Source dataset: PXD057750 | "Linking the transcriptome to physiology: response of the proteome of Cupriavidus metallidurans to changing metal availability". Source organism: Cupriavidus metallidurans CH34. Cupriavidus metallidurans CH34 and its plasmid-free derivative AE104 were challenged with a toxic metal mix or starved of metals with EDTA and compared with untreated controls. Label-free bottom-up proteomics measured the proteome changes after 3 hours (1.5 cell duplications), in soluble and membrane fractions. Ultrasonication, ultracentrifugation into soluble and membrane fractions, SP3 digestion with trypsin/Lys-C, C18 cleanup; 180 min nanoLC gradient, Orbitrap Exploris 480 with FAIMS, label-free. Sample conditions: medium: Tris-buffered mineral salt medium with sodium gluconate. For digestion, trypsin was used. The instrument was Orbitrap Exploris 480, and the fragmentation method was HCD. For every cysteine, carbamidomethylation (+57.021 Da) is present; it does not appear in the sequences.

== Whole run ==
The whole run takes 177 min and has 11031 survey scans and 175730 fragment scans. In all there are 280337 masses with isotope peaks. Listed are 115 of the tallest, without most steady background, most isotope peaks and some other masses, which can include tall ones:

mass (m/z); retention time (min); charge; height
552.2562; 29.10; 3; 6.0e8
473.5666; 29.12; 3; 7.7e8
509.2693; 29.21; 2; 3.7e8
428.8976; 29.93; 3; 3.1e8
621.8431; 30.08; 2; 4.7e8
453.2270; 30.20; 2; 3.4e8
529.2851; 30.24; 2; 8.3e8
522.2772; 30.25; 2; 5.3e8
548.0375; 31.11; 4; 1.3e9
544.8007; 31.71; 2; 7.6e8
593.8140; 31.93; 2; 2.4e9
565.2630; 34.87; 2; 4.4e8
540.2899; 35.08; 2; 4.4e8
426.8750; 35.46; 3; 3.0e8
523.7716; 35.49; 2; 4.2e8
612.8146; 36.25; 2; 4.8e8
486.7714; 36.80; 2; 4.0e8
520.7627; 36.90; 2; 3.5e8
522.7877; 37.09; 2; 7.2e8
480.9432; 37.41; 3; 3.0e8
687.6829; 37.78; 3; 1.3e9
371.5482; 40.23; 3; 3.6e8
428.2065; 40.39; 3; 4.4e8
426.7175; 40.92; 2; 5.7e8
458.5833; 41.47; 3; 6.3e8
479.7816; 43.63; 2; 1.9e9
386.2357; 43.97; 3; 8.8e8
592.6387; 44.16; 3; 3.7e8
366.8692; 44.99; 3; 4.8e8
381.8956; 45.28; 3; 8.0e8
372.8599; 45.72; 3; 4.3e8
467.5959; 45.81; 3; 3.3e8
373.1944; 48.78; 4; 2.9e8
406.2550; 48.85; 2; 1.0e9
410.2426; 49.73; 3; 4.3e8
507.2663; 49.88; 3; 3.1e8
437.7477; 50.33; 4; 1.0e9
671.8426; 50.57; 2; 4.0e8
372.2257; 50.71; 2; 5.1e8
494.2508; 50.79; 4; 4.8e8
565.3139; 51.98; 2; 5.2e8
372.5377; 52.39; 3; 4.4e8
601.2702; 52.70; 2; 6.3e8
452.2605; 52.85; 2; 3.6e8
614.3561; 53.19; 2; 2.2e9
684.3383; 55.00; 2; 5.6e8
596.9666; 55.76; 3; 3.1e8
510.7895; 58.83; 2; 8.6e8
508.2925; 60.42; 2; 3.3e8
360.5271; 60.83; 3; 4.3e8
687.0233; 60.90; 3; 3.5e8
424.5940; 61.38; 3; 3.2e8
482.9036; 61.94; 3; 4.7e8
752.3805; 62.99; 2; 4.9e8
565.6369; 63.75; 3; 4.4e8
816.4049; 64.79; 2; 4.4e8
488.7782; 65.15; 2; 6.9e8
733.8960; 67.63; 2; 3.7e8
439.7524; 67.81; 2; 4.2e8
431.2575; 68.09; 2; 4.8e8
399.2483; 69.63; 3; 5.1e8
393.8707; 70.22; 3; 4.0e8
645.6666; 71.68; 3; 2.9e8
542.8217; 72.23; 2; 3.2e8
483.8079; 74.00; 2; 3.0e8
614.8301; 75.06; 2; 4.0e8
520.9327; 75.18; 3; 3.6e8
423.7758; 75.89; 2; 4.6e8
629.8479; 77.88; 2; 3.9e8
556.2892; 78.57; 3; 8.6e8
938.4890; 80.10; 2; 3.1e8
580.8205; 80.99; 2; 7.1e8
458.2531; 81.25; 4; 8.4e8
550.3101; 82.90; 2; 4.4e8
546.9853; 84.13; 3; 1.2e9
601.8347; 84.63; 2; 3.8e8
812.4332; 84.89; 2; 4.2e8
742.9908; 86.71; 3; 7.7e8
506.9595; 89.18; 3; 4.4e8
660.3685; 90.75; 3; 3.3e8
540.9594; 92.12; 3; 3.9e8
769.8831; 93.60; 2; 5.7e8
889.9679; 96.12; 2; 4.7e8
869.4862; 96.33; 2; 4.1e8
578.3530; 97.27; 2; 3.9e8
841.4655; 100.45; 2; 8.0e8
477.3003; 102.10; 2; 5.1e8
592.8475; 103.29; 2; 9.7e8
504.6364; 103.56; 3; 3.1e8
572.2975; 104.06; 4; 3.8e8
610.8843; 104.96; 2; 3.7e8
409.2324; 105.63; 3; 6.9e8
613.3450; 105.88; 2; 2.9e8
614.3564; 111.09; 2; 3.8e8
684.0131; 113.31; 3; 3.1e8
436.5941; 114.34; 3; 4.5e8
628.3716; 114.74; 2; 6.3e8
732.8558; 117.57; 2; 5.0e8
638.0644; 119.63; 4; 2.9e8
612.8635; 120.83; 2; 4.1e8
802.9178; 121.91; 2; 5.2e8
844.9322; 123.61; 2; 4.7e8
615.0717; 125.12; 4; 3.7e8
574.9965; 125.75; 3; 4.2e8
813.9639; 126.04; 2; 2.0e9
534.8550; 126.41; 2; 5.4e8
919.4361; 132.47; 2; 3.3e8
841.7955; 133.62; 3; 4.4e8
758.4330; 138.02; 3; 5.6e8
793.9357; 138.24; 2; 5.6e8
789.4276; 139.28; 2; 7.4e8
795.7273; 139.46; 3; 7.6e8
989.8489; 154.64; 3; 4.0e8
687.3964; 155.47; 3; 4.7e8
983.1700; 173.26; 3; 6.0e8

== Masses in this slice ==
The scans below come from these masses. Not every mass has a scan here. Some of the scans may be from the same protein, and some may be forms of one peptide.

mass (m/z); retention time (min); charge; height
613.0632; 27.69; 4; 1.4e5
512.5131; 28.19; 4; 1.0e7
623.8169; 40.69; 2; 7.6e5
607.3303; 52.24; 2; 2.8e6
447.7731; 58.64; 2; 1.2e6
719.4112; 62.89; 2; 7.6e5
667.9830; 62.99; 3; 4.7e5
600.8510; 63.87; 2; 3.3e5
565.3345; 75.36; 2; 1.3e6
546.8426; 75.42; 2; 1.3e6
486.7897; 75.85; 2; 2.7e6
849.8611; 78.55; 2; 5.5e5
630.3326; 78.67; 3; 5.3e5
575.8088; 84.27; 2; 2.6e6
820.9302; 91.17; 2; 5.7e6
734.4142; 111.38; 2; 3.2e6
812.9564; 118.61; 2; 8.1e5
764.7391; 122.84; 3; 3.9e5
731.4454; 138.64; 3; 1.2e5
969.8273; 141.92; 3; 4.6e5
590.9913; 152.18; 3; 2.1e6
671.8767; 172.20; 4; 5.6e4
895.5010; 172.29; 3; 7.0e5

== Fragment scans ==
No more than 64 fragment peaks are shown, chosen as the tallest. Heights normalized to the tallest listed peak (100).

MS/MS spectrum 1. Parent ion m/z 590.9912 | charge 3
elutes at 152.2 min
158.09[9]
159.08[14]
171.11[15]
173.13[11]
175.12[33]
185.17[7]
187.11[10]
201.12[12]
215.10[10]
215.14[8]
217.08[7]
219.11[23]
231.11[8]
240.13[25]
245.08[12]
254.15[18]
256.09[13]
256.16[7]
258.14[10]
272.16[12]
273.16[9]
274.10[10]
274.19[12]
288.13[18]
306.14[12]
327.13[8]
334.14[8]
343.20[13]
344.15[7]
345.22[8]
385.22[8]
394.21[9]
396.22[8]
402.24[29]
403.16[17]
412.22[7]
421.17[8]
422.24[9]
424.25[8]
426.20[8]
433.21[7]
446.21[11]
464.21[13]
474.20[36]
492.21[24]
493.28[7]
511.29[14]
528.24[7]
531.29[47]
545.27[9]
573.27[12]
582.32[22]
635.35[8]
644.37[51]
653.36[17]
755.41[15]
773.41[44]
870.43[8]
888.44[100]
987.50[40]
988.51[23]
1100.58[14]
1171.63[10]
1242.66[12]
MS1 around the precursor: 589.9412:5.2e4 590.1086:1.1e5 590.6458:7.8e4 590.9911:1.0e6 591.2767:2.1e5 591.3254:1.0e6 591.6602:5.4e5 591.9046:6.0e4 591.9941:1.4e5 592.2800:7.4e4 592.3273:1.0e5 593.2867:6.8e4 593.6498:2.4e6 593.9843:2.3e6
Likeliest peptide: ASVATVAALVDELEQVR
P(correct): 0.99
Source protein: Transcriptional regulator, IclR family (Rmet_4941, Q1LDH3)
Identified fragments:
175.12  y1
274.19  y2
402.24  y3
531.29  y4
644.37  y5
773.41  y6
888.44  y7
987.50  y8
1100.58  y9
1171.63  y10
1242.66  y11
159.08  b2
258.14  b3
158.09  y1-NH3
385.22  y3-NH3
755.41  y6-H2O
870.43  y7-H2O
240.13  b3-H2O
412.22  b5-H2O
511.29  b6-H2O
582.32  b7-H2O
653.36  b8-H2O
171.11  internal VA
173.13  internal TV-CO
187.11  internal SV
201.12  internal TV
215.10  internal VD
217.08  internal DE-CO
245.08  internal DE
254.15  internal VAT-H2O
256.16  internal AAL
272.16  internal VAT
343.20  internal ATVA
344.15  internal VDE

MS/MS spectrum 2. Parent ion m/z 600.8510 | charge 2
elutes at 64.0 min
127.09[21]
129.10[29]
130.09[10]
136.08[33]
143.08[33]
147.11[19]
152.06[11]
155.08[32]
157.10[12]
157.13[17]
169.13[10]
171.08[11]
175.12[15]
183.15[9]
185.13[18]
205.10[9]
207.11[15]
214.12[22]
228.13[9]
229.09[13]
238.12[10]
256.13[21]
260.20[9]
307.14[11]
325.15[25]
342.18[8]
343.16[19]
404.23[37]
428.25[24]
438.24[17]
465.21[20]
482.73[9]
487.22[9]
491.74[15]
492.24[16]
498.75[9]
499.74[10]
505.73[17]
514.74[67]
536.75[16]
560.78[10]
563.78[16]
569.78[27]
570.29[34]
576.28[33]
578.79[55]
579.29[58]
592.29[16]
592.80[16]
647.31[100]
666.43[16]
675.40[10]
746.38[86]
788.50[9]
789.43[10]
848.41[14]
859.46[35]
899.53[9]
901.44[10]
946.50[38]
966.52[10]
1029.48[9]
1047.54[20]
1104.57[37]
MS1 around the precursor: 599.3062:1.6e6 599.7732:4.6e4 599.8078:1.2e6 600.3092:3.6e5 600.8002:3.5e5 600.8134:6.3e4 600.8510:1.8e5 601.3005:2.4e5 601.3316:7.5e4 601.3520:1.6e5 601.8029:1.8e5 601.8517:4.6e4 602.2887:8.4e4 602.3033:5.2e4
Likeliest peptide: AAAAQLSQSILK
P(correct): 0.85
Source protein: Cytochrome c-551 (Cytochrome c551) (Cytochrome C8) (nirM, Q1LII3)
Identified fragments:
147.11  y1
260.20  y2
675.40  y6
143.08  b2
214.12  b3
129.10  y1-H2O
130.09  y1-NH3

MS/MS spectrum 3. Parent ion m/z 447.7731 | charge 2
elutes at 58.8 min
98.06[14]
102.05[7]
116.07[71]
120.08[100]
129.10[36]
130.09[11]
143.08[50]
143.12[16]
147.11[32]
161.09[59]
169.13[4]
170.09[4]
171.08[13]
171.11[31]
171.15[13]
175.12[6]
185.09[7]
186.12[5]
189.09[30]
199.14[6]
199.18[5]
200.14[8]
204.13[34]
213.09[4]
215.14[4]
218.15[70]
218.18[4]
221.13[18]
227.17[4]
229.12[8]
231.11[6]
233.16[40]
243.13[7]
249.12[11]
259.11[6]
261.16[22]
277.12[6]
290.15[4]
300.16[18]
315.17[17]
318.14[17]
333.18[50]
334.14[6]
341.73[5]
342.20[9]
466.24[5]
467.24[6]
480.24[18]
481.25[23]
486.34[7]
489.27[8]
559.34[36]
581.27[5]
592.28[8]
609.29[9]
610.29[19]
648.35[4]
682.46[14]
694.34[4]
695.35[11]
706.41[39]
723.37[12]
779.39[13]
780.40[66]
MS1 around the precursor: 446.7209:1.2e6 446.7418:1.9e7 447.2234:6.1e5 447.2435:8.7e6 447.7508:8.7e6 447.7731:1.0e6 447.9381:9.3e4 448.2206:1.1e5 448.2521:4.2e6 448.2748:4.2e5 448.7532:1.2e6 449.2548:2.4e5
Likeliest peptide: not identified

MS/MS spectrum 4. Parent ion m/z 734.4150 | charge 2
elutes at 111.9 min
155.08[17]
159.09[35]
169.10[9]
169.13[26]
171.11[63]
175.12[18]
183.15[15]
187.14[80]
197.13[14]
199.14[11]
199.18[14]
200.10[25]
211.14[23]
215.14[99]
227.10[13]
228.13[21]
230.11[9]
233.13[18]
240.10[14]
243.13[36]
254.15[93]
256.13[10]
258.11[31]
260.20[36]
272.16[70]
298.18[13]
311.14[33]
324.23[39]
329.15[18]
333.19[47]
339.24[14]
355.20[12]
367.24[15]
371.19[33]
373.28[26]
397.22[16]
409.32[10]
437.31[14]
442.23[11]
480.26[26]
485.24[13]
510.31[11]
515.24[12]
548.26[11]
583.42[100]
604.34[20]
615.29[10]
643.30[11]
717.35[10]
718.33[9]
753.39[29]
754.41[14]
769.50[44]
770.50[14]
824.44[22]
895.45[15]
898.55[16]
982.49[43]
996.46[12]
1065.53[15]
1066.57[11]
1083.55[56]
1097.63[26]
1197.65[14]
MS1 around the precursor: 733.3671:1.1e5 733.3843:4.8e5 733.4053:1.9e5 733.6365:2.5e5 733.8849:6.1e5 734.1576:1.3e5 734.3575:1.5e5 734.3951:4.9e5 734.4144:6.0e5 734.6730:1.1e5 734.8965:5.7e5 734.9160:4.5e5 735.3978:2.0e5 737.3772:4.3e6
Likeliest peptide: LEQAQEWPLLIK
P(correct): 0.99
Source protein: Copper binding protein, copper sensitivity (cutA, Q1LI65)
Identified fragments:
260.20  y2
373.28  y3
583.42  y5
769.50  y6
898.55  y7
1097.63  y9
243.13  b2
371.19  b3
442.23  b4
604.34  y10-H2O(2+)
215.14  a2
311.14  internal EQA-H2O
324.23  internal PLL
329.15  internal EQA
397.22  internal WPL
437.31  internal PLLI
510.31  internal WPLL
159.09  W immonium
Probably mixed in: GITITSAATTAFWK/2 at m/z 734.40, with b2 171.11, b3 272.16, y2 333.19, y3 480.26, y6 753.39, y10 1083.55

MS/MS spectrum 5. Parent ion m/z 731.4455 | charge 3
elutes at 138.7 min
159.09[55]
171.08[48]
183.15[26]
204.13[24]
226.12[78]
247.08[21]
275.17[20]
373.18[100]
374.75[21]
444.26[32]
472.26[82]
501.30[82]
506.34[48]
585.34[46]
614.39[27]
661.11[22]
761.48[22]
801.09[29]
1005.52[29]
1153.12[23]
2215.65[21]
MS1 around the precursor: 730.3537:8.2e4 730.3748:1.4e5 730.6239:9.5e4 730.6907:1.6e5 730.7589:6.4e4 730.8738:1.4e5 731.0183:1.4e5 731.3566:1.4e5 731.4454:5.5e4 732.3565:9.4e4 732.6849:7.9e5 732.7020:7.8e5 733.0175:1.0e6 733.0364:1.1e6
Likeliest peptide: no reliable match

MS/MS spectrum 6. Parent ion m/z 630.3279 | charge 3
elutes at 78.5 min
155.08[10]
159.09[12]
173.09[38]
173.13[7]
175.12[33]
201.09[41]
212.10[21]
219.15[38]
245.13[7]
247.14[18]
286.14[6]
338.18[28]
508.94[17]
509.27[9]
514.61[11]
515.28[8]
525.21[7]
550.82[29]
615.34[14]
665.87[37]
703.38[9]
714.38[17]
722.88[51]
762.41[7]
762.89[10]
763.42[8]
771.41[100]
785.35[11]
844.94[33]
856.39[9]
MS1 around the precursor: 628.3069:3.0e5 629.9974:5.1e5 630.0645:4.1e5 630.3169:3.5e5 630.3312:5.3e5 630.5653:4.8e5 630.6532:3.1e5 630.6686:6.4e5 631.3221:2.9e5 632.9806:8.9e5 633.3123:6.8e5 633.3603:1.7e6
Likeliest peptide: AEFPNTEGALRPGQFVR
P(correct): 0.99
Source protein: Cation/multidrug efflux system, mebrane-fusion component (acrA, Q1LMP4)
Identified fragments:
175.12  y1
703.38  y6
550.82  y10(2+)
615.34  y11(2+)
665.87  y12(2+)
722.88  y13(2+)
771.41  y14(2+)
514.61  y14(3+)
844.94  y15(2+)
201.09  b2
714.38  y13-NH3(2+)
762.41  y14-H2O(2+)
762.89  y14-NH3(2+)
173.09  a2
155.08  internal PG
212.10  internal PN
219.15  internal FV-CO
245.13  internal FP
247.14  internal FV

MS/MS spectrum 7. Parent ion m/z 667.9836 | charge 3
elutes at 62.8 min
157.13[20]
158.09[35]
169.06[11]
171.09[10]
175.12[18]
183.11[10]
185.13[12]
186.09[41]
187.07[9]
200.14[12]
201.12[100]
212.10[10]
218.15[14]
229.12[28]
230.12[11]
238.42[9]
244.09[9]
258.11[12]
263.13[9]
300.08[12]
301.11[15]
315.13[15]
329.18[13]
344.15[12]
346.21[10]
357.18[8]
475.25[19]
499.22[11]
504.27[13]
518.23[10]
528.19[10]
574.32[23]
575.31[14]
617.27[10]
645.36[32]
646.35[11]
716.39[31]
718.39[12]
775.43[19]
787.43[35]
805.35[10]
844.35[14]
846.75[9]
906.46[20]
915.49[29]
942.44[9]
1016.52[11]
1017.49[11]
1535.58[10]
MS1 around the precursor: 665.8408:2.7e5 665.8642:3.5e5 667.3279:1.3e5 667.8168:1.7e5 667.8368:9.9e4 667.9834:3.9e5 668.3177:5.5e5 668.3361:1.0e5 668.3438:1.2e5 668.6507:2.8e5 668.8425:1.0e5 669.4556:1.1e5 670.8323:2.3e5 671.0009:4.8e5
Likeliest peptide: DLDDSVGQEQGAAAAVEQAK
P(correct): 0.99
Source protein: Cation/multidrug efflux system, mebrane-fusion component (acrA, Q1LMP4)
Identified fragments:
218.15  y2
346.21  y3
475.25  y4
574.32  y5
645.36  y6
716.39  y7
787.43  y8
915.49  y10
229.12  b2
344.15  b3
200.14  y2-H2O
329.18  y3-NH3
528.19  b5-H2O
201.12  a2
230.12  internal QE-CO
258.11  internal QE
315.13  internal GQE
357.18  internal VEQ
Probably mixed in: NADQMSLADIEK/2 at m/z 667.82, with b2 186.09, b3 301.11, y4 504.27, y5 575.31, y8 906.46

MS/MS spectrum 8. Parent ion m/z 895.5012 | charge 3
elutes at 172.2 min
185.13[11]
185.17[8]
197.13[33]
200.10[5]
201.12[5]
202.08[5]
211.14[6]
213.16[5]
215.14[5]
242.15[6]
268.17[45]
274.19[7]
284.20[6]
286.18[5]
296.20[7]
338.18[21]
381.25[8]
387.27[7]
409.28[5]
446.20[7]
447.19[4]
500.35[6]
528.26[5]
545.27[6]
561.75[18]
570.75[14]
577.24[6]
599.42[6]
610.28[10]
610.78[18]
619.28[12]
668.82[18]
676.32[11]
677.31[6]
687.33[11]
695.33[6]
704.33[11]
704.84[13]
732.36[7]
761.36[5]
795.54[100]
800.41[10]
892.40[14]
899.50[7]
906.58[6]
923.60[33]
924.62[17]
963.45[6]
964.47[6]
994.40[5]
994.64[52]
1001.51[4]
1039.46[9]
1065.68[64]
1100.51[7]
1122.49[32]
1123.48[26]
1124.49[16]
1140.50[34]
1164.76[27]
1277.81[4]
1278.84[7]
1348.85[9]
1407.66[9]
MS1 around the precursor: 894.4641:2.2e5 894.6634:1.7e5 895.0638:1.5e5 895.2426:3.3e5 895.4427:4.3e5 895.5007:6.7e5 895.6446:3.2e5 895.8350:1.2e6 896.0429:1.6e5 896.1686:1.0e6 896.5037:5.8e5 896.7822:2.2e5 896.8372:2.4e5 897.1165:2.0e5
Likeliest peptide: MPYNAVTDFTPVALVAAQPVVLIVR
P(correct): 0.98
Source protein: Extra-cytoplasmic solute receptor (bugT, Q1LFR3)
Identified fragments:
274.19  y2
387.27  y3
500.35  y4
599.42  y5
795.54  y7
923.60  y8
994.64  y9
1065.68  y10
1164.76  y11
1277.81  y12
1348.85  y13
577.24  b5
676.32  b6
892.40  b8
1039.46  b9
1140.50  b10
1407.66  b13
906.58  y8-NH3
1122.49  b10-H2O
1123.48  b10-NH3
185.13  internal AL
185.17  internal LV-CO
197.13  internal PV
200.10  internal AQ
201.12  internal VT
213.16  internal LV
242.15  internal VAA
268.17  internal PVA
284.20  internal VAL
296.20  internal PVV
381.25  internal PVAL
409.28  internal PVVL
446.20  internal PYNA
545.27  internal PYNAV

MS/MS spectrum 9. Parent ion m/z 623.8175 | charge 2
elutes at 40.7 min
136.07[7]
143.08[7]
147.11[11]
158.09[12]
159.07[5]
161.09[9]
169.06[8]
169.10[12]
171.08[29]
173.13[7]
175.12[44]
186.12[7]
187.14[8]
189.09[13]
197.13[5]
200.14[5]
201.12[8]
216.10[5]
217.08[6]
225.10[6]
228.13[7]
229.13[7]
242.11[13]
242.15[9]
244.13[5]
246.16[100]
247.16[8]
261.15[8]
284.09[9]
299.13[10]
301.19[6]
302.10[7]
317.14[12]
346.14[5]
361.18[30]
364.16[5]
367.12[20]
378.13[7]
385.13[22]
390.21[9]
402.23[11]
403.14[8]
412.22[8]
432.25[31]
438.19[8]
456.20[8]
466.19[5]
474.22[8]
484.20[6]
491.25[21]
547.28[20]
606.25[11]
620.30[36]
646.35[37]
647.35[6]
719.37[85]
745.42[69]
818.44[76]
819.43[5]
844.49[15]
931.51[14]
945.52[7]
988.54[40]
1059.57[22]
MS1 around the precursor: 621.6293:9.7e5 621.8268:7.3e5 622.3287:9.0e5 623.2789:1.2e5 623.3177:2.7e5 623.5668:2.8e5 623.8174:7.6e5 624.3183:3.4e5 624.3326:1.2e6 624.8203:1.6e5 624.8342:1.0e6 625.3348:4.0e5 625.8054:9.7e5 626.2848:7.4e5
Likeliest peptide: EGDTVVVDGTVR
P(correct): 0.99
Source protein: Cation/multidrug efflux system, mebrane-fusion component (acrA, Q1LMP4)
Identified fragments:
175.12  y1
432.25  y4
547.28  y5
646.35  y6
745.42  y7
844.49  y8
945.52  y9
302.10  b3
403.14  b4
158.09  y1-NH3
169.06  b2-H2O
284.09  b3-H2O
385.13  b4-H2O
484.20  b5-H2O
159.07  a2
Probably mixed in: TSAGLVVETGSAR/2 at m/z 624.33, with b2 189.09, y2 246.16, b4 317.14, y4 390.21, y5 491.25, y6 620.30, y7 719.37, y8 818.44, y10 988.54, y11 1059.57

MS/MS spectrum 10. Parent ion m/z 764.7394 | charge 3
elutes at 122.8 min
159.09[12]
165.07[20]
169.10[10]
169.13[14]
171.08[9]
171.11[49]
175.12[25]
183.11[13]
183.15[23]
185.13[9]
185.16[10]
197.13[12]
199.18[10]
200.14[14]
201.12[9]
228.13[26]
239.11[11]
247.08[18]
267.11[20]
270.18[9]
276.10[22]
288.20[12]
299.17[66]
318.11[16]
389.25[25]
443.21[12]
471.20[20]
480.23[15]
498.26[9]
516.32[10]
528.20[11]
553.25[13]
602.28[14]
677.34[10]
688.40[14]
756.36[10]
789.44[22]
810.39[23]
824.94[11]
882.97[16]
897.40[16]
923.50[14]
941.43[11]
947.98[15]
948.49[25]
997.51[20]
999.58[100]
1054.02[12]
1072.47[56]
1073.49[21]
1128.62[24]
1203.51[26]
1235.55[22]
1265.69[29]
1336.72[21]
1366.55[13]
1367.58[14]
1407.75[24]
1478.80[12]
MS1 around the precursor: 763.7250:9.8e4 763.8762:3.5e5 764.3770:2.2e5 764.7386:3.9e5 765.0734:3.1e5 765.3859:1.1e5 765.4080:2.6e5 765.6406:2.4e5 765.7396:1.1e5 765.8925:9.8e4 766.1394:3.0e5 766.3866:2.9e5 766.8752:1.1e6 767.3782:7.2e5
Likeliest peptide: AVQVMDAVAAAHEPLTLADLTR
P(correct): 0.99
Source protein: Transcriptional regulator, IclR family (Rmet_4941, Q1LDH3)
Identified fragments:
175.12  y1
389.25  y3
688.40  y6
789.44  y7
999.58  y9
1128.62  y10
1265.69  y11
1336.72  y12
1407.75  y13
1478.80  y14
824.94  y16(2+)
947.98  y18(2+)
997.51  y19(2+)
171.11  b2
299.17  b3
318.11  internal MDA

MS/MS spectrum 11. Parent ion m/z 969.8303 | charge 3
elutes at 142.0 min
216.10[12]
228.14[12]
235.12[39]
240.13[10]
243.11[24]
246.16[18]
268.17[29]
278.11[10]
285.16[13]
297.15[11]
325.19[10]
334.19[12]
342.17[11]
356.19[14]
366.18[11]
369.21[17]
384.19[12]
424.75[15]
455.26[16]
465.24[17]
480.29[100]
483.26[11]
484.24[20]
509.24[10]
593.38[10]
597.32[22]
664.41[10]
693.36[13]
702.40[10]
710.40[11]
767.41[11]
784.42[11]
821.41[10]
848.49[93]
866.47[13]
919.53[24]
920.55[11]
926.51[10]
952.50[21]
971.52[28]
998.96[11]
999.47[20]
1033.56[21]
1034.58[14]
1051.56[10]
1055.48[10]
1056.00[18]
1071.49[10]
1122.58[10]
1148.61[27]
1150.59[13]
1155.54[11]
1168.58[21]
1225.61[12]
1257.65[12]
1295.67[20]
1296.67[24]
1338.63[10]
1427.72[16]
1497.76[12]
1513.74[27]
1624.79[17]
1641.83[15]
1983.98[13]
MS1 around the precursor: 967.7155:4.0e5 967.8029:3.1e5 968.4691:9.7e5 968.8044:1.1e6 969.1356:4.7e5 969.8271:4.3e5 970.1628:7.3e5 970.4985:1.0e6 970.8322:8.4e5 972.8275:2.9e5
Likeliest peptide: GSAPAVTDLLGGQVQSMFDNAPSALPHVK
P(correct): 0.90
Source protein: Extra-cytoplasmic solute receptor protein (bug, Q1LC85)
Identified fragments:
480.29  y4
593.38  y5
664.41  y6
848.49  y8
424.75  y8(2+)
919.53  y9
1033.56  y10
1148.61  y11
1295.67  y12
1513.74  y14
821.41  y15(2+)
216.10  b3
384.19  b5
483.26  b6
1624.79  y15-NH3
366.18  b5-H2O
465.24  b6-H2O
1150.59  b13-NH3
356.19  a5
455.26  a6
228.14  internal QV
235.12  internal PH
240.13  internal APA
243.11  internal GGQ
268.17  internal PAV
285.16  internal GQV
334.19  internal PHV
342.17  internal GGQV
369.21  internal PAVT
484.24  internal PAVTD
1296.67  y12 iso1

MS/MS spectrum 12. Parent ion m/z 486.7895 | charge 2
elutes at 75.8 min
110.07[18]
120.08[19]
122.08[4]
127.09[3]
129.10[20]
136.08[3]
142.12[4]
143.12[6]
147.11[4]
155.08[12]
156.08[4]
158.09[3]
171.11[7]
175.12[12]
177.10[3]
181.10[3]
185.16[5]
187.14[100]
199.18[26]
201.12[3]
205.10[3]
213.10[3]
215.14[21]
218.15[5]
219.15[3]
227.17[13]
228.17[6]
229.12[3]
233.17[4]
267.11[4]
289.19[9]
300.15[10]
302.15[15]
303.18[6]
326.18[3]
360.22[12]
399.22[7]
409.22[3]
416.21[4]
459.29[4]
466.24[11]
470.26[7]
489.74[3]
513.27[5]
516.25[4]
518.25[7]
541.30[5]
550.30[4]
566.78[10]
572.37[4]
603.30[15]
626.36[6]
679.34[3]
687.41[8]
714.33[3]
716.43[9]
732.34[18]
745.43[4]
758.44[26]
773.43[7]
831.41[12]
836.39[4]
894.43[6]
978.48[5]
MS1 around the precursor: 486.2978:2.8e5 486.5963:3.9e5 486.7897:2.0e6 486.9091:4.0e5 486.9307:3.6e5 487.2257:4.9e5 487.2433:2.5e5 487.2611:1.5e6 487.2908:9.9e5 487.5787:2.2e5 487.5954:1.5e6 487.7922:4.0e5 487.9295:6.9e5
Likeliest peptide: TLADLVAAAK
P(correct): 0.99
Source protein: Extra-cytoplasmic solute receptor (bugT, Q1LFR3)
Identified fragments:
147.11  y1
218.15  y2
289.19  y3
360.22  y4
459.29  y5
572.37  y6
687.41  y7
758.44  y8
215.14  b2
129.10  y1-H2O
201.12  y2-NH3
187.14  a2
300.15  internal LAD
399.22  internal ADLV
Probably mixed in: ILTPGFVEHYAGR/3 at m/z 487.26, with y1 175.12, b2 227.17, y3 303.18, y4 466.24, y5 603.30, y6 732.34, y7 831.41, y8 978.48

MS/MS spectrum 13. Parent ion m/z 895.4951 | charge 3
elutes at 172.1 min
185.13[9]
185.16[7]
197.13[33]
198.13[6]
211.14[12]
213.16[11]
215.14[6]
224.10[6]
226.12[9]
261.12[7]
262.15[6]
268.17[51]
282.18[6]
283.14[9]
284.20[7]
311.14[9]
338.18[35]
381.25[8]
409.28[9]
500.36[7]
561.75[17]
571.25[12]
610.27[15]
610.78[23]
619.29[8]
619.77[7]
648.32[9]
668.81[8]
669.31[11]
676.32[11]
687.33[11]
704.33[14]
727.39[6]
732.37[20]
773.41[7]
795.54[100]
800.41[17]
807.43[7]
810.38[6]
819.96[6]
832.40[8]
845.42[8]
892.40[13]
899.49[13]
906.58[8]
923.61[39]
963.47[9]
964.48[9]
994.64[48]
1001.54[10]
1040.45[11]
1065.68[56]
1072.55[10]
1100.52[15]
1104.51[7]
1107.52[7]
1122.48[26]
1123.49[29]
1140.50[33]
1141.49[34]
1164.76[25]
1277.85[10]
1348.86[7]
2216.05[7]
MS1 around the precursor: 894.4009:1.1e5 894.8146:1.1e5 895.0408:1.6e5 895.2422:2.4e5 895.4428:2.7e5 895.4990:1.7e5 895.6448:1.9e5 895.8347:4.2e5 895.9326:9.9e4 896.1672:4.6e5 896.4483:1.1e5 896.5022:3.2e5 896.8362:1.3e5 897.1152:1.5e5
The same precursor as scan 8 and at about the same time. The peaks in common include that scan's b10, y4, y7, y8, y9, y10, y11 and y13.
Likeliest peptide: MPYNAVTDFTPVALVAAQPVVLIVR
P(correct): 0.90
Source protein: Extra-cytoplasmic solute receptor (bugT, Q1LFR3)
Identified fragments:
500.36  y4
795.54  y7
923.61  y8
994.64  y9
1065.68  y10
1164.76  y11
1277.85  y12
1348.86  y13
676.32  b6
892.40  b8
1140.50  b10
906.58  y8-NH3
1122.48  b10-H2O
1123.49  b10-NH3
648.32  a6
185.13  internal AL
185.16  internal LV-CO
197.13  internal PV
213.16  internal LV
261.12  internal PY
268.17  internal PVA
284.20  internal VAL
381.25  internal PVAL
409.28  internal PVVL
Probably mixed in: KADGSLDLVSTSNAATPLTTDAKPLLTCDVWEHAYYIDYR/5 at m/z 895.04, with y2 338.18, b7 687.33, b8 800.41, b9 899.49, y8 1100.52

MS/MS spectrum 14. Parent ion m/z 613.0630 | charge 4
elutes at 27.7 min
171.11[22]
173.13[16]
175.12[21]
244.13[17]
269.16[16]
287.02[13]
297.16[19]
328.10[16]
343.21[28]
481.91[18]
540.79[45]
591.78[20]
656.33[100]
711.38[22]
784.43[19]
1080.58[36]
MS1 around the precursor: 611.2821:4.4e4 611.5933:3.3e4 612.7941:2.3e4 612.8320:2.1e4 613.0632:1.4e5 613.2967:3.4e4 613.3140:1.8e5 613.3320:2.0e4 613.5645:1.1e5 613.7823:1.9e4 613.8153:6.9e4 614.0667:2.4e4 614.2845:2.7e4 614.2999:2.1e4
Likeliest peptide: AATSADKPADTPTAAPAQKPSEPAR
P(correct): 0.90
Source protein: Cell shape-determining protein MreC (mreC, Q1LSD8)
Identified fragments:
175.12  y1
343.21  y3
656.33  y6
784.43  y7
1080.58  y10
540.79  y10(2+)
244.13  b3
297.16  internal PAQ

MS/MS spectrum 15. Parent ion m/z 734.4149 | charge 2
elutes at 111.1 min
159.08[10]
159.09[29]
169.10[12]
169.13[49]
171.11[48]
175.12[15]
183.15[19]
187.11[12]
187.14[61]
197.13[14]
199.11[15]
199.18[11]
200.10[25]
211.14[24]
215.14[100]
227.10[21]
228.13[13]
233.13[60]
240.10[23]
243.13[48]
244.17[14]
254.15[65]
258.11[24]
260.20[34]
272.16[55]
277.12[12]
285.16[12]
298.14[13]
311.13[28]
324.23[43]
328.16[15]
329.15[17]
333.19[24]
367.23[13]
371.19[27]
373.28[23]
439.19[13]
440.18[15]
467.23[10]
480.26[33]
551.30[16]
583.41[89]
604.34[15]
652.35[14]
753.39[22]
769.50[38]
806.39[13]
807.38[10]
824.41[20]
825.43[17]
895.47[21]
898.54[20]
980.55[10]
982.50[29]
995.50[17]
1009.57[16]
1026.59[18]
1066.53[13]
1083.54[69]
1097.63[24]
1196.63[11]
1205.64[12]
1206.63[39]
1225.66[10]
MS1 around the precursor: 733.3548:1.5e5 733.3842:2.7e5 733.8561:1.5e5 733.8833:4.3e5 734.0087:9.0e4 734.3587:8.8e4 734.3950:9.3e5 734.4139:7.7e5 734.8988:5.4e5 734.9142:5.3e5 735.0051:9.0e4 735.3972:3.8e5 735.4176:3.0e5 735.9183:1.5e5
The same precursor as scan 4. Shared peaks include scan 4's b2, b3, y2, y3, y5, y6, y7 and y9.
Likeliest peptide: LEQAQEWPLLIK
P(correct): 0.99
Source protein: Copper binding protein, copper sensitivity (cutA, Q1LI65)
Identified fragments:
260.20  y2
373.28  y3
583.41  y5
769.50  y6
898.54  y7
1026.59  y8
1097.63  y9
243.13  b2
371.19  b3
1009.57  y8-NH3
604.34  y10-H2O(2+)
215.14  a2
311.13  internal EQA-H2O
324.23  internal PLL
328.16  internal QAQ
329.15  internal EQA
159.09  W immonium
Probably mixed in: GITITSAATTAFWK/2 at m/z 734.40, with b2 171.11, b3 272.16, y2 333.19, y3 480.26, y4 551.30, y5 652.35, y6 753.39, y8 895.47, y9 982.50, y10 1083.54, y11 1196.63

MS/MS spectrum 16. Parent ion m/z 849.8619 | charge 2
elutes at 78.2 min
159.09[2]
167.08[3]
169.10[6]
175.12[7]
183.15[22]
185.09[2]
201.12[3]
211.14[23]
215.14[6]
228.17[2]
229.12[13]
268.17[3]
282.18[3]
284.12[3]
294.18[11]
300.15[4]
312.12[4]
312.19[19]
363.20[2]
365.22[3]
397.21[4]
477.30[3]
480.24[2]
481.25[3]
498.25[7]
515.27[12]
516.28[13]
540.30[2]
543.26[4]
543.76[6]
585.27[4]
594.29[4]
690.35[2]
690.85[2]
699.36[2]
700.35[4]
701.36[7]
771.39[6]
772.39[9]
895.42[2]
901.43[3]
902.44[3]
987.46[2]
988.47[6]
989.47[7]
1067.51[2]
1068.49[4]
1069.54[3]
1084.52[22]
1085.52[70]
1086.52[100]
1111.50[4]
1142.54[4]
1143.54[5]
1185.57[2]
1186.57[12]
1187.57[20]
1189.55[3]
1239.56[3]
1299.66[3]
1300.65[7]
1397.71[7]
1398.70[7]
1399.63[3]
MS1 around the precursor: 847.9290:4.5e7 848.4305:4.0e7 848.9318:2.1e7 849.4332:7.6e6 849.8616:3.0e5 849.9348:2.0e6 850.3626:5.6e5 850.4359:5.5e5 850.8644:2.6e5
Likeliest peptide: MAPCQSEYWWQGR
P(correct): 0.90
Source protein: Copper binding protein, copper sensitivity (cutA, Q1LI65)
Identified fragments:
175.12  y1
895.42  y6
1111.50  y8
1239.56  y9
159.09  W immonium

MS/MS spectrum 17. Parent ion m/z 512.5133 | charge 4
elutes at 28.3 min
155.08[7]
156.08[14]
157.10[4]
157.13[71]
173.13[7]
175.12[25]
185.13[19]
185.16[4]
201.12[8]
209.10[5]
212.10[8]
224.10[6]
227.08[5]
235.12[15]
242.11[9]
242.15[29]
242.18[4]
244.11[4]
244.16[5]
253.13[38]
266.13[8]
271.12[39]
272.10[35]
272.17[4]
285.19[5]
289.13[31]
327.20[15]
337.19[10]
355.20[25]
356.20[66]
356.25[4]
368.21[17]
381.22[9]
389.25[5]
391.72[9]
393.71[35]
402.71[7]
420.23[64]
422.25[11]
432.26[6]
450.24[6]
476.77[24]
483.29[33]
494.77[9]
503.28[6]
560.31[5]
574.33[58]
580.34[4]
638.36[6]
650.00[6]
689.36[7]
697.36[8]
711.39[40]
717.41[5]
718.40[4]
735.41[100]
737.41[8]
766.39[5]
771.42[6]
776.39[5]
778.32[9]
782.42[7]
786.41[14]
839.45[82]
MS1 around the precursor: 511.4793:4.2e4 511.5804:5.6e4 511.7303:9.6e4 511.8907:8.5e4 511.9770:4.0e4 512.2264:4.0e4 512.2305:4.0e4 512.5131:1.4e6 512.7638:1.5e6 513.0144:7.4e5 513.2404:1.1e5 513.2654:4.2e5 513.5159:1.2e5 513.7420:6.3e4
Likeliest peptide: not identified

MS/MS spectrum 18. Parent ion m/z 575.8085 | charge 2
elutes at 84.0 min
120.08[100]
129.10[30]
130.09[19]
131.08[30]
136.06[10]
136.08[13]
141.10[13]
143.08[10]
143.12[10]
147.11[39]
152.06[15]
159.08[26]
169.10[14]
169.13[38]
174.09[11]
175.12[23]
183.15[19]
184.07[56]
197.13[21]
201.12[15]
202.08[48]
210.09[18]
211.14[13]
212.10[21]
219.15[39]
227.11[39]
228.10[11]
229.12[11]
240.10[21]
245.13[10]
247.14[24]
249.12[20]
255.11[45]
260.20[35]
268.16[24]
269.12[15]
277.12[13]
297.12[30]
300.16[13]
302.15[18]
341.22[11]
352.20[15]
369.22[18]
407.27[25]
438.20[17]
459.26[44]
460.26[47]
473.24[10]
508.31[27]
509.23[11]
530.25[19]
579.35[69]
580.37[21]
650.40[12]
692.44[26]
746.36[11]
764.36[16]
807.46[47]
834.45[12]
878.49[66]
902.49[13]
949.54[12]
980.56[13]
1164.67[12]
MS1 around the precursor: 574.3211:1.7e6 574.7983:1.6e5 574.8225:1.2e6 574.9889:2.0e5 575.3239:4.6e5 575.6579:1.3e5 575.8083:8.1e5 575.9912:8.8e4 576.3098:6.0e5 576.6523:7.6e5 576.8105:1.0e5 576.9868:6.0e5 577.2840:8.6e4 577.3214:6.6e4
Likeliest peptide: GGSAADLATFIK
P(correct): 0.99
Source protein: Extra-cytoplasmic solute receptor (bugT, Q1LFR3)
Identified fragments:
147.11  y1
260.20  y2
407.27  y3
508.31  y4
579.35  y5
692.44  y6
807.46  y7
878.49  y8
949.54  y9
202.08  b3
129.10  y1-H2O
130.09  y1-NH3
184.07  b3-H2O
255.11  b4-H2O
174.09  a3
131.08  internal SA-CO
143.08  internal AA
159.08  internal SA
201.12  internal DL-CO
229.12  internal DL
249.12  internal TF
300.16  internal ADL
120.08  F immonium

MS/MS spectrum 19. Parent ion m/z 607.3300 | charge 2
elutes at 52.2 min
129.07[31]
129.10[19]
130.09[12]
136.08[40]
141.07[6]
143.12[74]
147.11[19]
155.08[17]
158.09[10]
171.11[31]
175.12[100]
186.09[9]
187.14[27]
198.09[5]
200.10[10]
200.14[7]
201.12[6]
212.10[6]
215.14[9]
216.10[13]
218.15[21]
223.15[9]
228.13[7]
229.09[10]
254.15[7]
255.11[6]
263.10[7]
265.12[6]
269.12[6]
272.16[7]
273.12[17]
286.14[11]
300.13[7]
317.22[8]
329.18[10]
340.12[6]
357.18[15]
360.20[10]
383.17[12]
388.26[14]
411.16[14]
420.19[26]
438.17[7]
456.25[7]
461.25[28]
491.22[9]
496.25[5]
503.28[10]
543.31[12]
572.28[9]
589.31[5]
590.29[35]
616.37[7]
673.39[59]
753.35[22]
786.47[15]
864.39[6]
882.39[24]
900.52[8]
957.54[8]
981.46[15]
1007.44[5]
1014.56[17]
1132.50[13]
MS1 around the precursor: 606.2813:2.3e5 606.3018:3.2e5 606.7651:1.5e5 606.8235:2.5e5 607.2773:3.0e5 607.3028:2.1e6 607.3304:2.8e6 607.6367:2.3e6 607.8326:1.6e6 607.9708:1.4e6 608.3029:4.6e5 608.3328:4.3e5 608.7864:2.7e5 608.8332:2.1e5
Likeliest peptide: AGAGGNIGLDAVAK
P(correct): 0.99
Source protein: Extra-cytoplasmic solute receptor (bugT, Q1LFR3)
Identified fragments:
147.11  y1
218.15  y2
317.22  y3
388.26  y4
503.28  y5
673.39  y7
786.47  y8
900.52  y9
957.54  y10
1014.56  y11
543.31  y12(2+)
129.07  b2
200.10  b3
129.10  y1-H2O
130.09  y1-NH3
200.14  y2-H2O
201.12  y2-NH3
411.16  b6-NH3
186.09  internal GAG
229.09  internal GGN
286.14  internal GLD
357.18  internal GLDA

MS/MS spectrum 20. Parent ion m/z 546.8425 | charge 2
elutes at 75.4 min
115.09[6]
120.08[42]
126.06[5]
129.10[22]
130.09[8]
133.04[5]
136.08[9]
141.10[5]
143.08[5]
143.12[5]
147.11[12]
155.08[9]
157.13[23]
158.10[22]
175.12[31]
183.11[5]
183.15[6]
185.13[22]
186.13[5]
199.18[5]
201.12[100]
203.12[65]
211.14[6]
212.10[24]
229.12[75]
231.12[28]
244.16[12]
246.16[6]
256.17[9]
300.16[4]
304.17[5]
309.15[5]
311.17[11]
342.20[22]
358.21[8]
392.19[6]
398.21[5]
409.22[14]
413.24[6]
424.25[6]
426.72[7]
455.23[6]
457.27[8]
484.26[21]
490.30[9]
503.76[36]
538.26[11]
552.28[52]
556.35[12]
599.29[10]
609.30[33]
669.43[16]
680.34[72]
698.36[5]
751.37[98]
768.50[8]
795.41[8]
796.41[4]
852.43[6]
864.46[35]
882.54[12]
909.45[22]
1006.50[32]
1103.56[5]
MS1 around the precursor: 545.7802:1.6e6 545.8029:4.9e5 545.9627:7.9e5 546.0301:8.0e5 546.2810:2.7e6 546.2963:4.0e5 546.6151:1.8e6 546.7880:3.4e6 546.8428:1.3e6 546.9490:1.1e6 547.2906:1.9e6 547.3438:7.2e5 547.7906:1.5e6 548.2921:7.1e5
Likeliest peptide: IPNVLVVNPK
P(correct): 0.90
Source protein: Extra-cytoplasmic solute receptor protein (bug, Q1LC85)
Identified fragments:
147.11  y1
244.16  y2
358.21  y3
457.27  y4
556.35  y5
669.43  y6
768.50  y7
882.54  y8
490.30  y9(2+)
211.14  b2
424.25  b4
129.10  y1-H2O
130.09  y1-NH3
183.15  a2
Probably mixed in: MVVGFPPGGPVDTHAR/3 at m/z 546.28, with y1 175.12, b2 231.12, y2 246.16, y4 484.26, y5 599.29, y6 698.36, y7 795.41, y8 852.43, y9 909.45, y10 1006.50, y11 1103.56

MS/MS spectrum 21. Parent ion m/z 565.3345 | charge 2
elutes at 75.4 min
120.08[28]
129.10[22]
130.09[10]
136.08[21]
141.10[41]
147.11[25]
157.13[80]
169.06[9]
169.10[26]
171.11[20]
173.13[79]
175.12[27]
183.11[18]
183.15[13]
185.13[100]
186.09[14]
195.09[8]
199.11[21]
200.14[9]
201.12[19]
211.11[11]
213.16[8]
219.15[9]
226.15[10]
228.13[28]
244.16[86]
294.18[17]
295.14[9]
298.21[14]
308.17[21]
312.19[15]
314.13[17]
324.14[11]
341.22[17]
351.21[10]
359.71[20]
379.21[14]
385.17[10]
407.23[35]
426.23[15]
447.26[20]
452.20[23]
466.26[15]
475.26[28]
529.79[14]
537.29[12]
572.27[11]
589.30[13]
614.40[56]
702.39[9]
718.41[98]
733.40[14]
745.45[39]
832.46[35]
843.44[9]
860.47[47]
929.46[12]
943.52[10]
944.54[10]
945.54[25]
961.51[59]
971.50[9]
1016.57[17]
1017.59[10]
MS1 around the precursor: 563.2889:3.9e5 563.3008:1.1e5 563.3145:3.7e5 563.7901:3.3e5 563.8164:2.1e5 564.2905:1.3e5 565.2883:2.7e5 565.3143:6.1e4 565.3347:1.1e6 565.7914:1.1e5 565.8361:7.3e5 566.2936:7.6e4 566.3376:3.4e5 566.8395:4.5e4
Likeliest peptide: LAINPTLYPK
P(correct): 0.99
Source protein: Extra-cytoplasmic solute receptor (bugT, Q1LFR3)
Identified fragments:
147.11  y1
244.16  y2
407.23  y3
718.41  y6
359.71  y6(2+)
832.46  y7
945.54  y8
1016.57  y9
185.13  b2
298.21  b3
129.10  y1-H2O
130.09  y1-NH3
226.15  y2-H2O
157.13  a2
294.18  internal PTL-H2O
312.19  internal PTL
426.23  internal INPT
475.26  internal PTLY
136.08  Y immonium

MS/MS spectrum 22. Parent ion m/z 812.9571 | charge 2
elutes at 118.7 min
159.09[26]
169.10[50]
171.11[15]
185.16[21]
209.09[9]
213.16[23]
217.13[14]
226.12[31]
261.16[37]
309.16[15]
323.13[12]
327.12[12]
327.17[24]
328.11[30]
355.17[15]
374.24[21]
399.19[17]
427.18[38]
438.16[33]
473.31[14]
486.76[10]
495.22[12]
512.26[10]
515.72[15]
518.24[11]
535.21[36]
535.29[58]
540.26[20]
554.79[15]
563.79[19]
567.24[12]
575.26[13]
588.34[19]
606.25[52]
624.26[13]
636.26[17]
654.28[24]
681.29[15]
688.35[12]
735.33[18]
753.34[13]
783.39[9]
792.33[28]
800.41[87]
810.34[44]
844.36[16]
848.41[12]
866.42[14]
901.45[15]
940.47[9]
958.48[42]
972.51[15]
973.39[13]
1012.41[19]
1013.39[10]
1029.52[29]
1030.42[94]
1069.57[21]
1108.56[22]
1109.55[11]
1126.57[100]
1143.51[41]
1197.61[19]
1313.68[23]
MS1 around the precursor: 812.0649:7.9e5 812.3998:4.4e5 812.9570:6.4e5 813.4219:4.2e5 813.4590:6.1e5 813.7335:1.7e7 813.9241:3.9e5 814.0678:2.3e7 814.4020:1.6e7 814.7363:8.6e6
Likeliest peptide: LVVPFPPAGGTDVLSR
P(correct): 0.60
Source protein: Extra-cytoplasmic solute receptor (bugT, Q1LFR3), if the peptide is right
Identified fragments:
972.51  y10
486.76  y10(2+)
1069.57  y11
535.29  y11(2+)
1313.68  y13
213.16  b2
185.16  a2
Probably mixed in: EPNDPAWYGLVAPAGTPDDVINK/3 at m/z 813.73, with y2 261.16, y3 374.24, y4 473.31, y5 588.34, b6 624.26, y7 800.41, b7 810.34, y9 958.48, y10 1029.52, b9 1030.42, y11 1126.57, b10 1143.51, y12 1197.61

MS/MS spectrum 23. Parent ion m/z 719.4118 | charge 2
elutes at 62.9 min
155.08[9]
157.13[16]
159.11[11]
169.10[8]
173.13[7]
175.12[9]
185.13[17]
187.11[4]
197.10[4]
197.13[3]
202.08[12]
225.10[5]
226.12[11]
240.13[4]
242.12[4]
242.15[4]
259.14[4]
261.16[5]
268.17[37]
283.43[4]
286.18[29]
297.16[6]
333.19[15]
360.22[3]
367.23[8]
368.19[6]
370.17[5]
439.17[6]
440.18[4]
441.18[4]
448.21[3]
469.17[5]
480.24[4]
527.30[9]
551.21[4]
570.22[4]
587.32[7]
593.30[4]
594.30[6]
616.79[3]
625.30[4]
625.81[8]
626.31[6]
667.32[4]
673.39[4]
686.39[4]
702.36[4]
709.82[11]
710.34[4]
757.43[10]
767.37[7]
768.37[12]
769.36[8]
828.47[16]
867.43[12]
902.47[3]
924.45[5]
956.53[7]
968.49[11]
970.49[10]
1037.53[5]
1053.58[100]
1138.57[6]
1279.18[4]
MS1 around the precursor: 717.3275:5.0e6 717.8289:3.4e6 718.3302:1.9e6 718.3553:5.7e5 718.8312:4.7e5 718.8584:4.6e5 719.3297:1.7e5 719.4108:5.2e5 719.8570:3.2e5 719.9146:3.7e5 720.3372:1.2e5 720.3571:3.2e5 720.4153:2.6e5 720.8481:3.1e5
Likeliest peptide: AITVPQAAVVQGQR
P(correct): 0.99
Source protein: Cation/multidrug efflux system, mebrane-fusion component (acrA, Q1LMP4)
Identified fragments:
175.12  y1
587.32  y5
686.39  y6
757.43  y7
828.47  y8
956.53  y9
1053.58  y10
527.30  y10(2+)
185.13  b2
286.18  b3
268.17  b3-H2O
367.23  b4-H2O
157.13  a2
197.13  internal VP
226.12  internal PQ
242.15  internal AAV
297.16  internal PQA
368.19  internal PQAA

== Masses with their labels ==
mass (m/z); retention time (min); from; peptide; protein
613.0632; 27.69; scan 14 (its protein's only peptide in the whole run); AATSADKPADTPTAAPAQKPSEPAR; mreC (rests on one peptide)
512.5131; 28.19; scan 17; not assigned; -
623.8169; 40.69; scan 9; EGDTVVVDGTVR; acrA
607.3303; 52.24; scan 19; AGAGGNIGLDAVAK; bugT
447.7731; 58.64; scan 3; not assigned; -
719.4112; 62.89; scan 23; AITVPQAAVVQGQR; acrA
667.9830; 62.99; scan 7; DLDDSVGQEQGAAAAVEQAK; acrA
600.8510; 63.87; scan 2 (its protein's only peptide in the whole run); AAAAQLSQSILK; nirM (rests on one peptide)
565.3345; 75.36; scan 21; LAINPTLYPK; bugT
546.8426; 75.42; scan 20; IPNVLVVNPK; bug
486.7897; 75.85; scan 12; TLADLVAAAK; bugT
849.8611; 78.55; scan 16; MAPCQSEYWWQGR; cutA
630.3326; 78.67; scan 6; AEFPNTEGALRPGQFVR; acrA
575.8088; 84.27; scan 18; GGSAADLATFIK; bugT
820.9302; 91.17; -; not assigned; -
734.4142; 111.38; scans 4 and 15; LEQAQEWPLLIK; cutA
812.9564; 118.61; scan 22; LVVPFPPAGGTDVLSR (uncertain); bugT, if the peptide is right
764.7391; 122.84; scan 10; AVQVMDAVAAAHEPLTLADLTR; Transcriptional regulator, IclR family (Q1LDH3)
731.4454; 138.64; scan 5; not assigned; -
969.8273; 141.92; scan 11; GSAPAVTDLLGGQVQSMFDNAPSALPHVK; bug
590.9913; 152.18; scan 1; ASVATVAALVDELEQVR; Transcriptional regulator, IclR family (Q1LDH3)
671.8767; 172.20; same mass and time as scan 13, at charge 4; MPYNAVTDFTPVALVAAQPVVLIVR; bugT
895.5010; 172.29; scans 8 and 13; MPYNAVTDFTPVALVAAQPVVLIVR; bugT

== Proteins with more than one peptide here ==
- Scans 1 and 10: 2 peptides of Transcriptional regulator, IclR family (Rmet_4941, Q1LDH3). These scans cover residues 53-74 and 209-225 of its 301 residues.
- Scans 4, 15 and 16: 2 peptides of Copper binding protein, copper sensitivity (cutA, Q1LI65). These scans cover residues 51-75 of its 126 residues.
- Scans 6, 7, 9 and 23: 4 peptides of Cation/multidrug efflux system, mebrane-fusion component (acrA, Q1LMP4). These scans cover residues 143-162, 279-295, 306-319 and 355-366 of its 412 residues.
- Scans 8, 12, 13, 18, 19 and 21: 5 peptides of Extra-cytoplasmic solute receptor (bugT, Q1LFR3). These scans cover residues 86-99, 115-149, 156-165 and 310-321 of its 339 residues. Scan 22 may belong here too.
- Scans 11 and 20: 2 peptides of Extra-cytoplasmic solute receptor protein (bug, Q1LC85). These scans cover residues 132-141 and 194-222 of its 331 residues.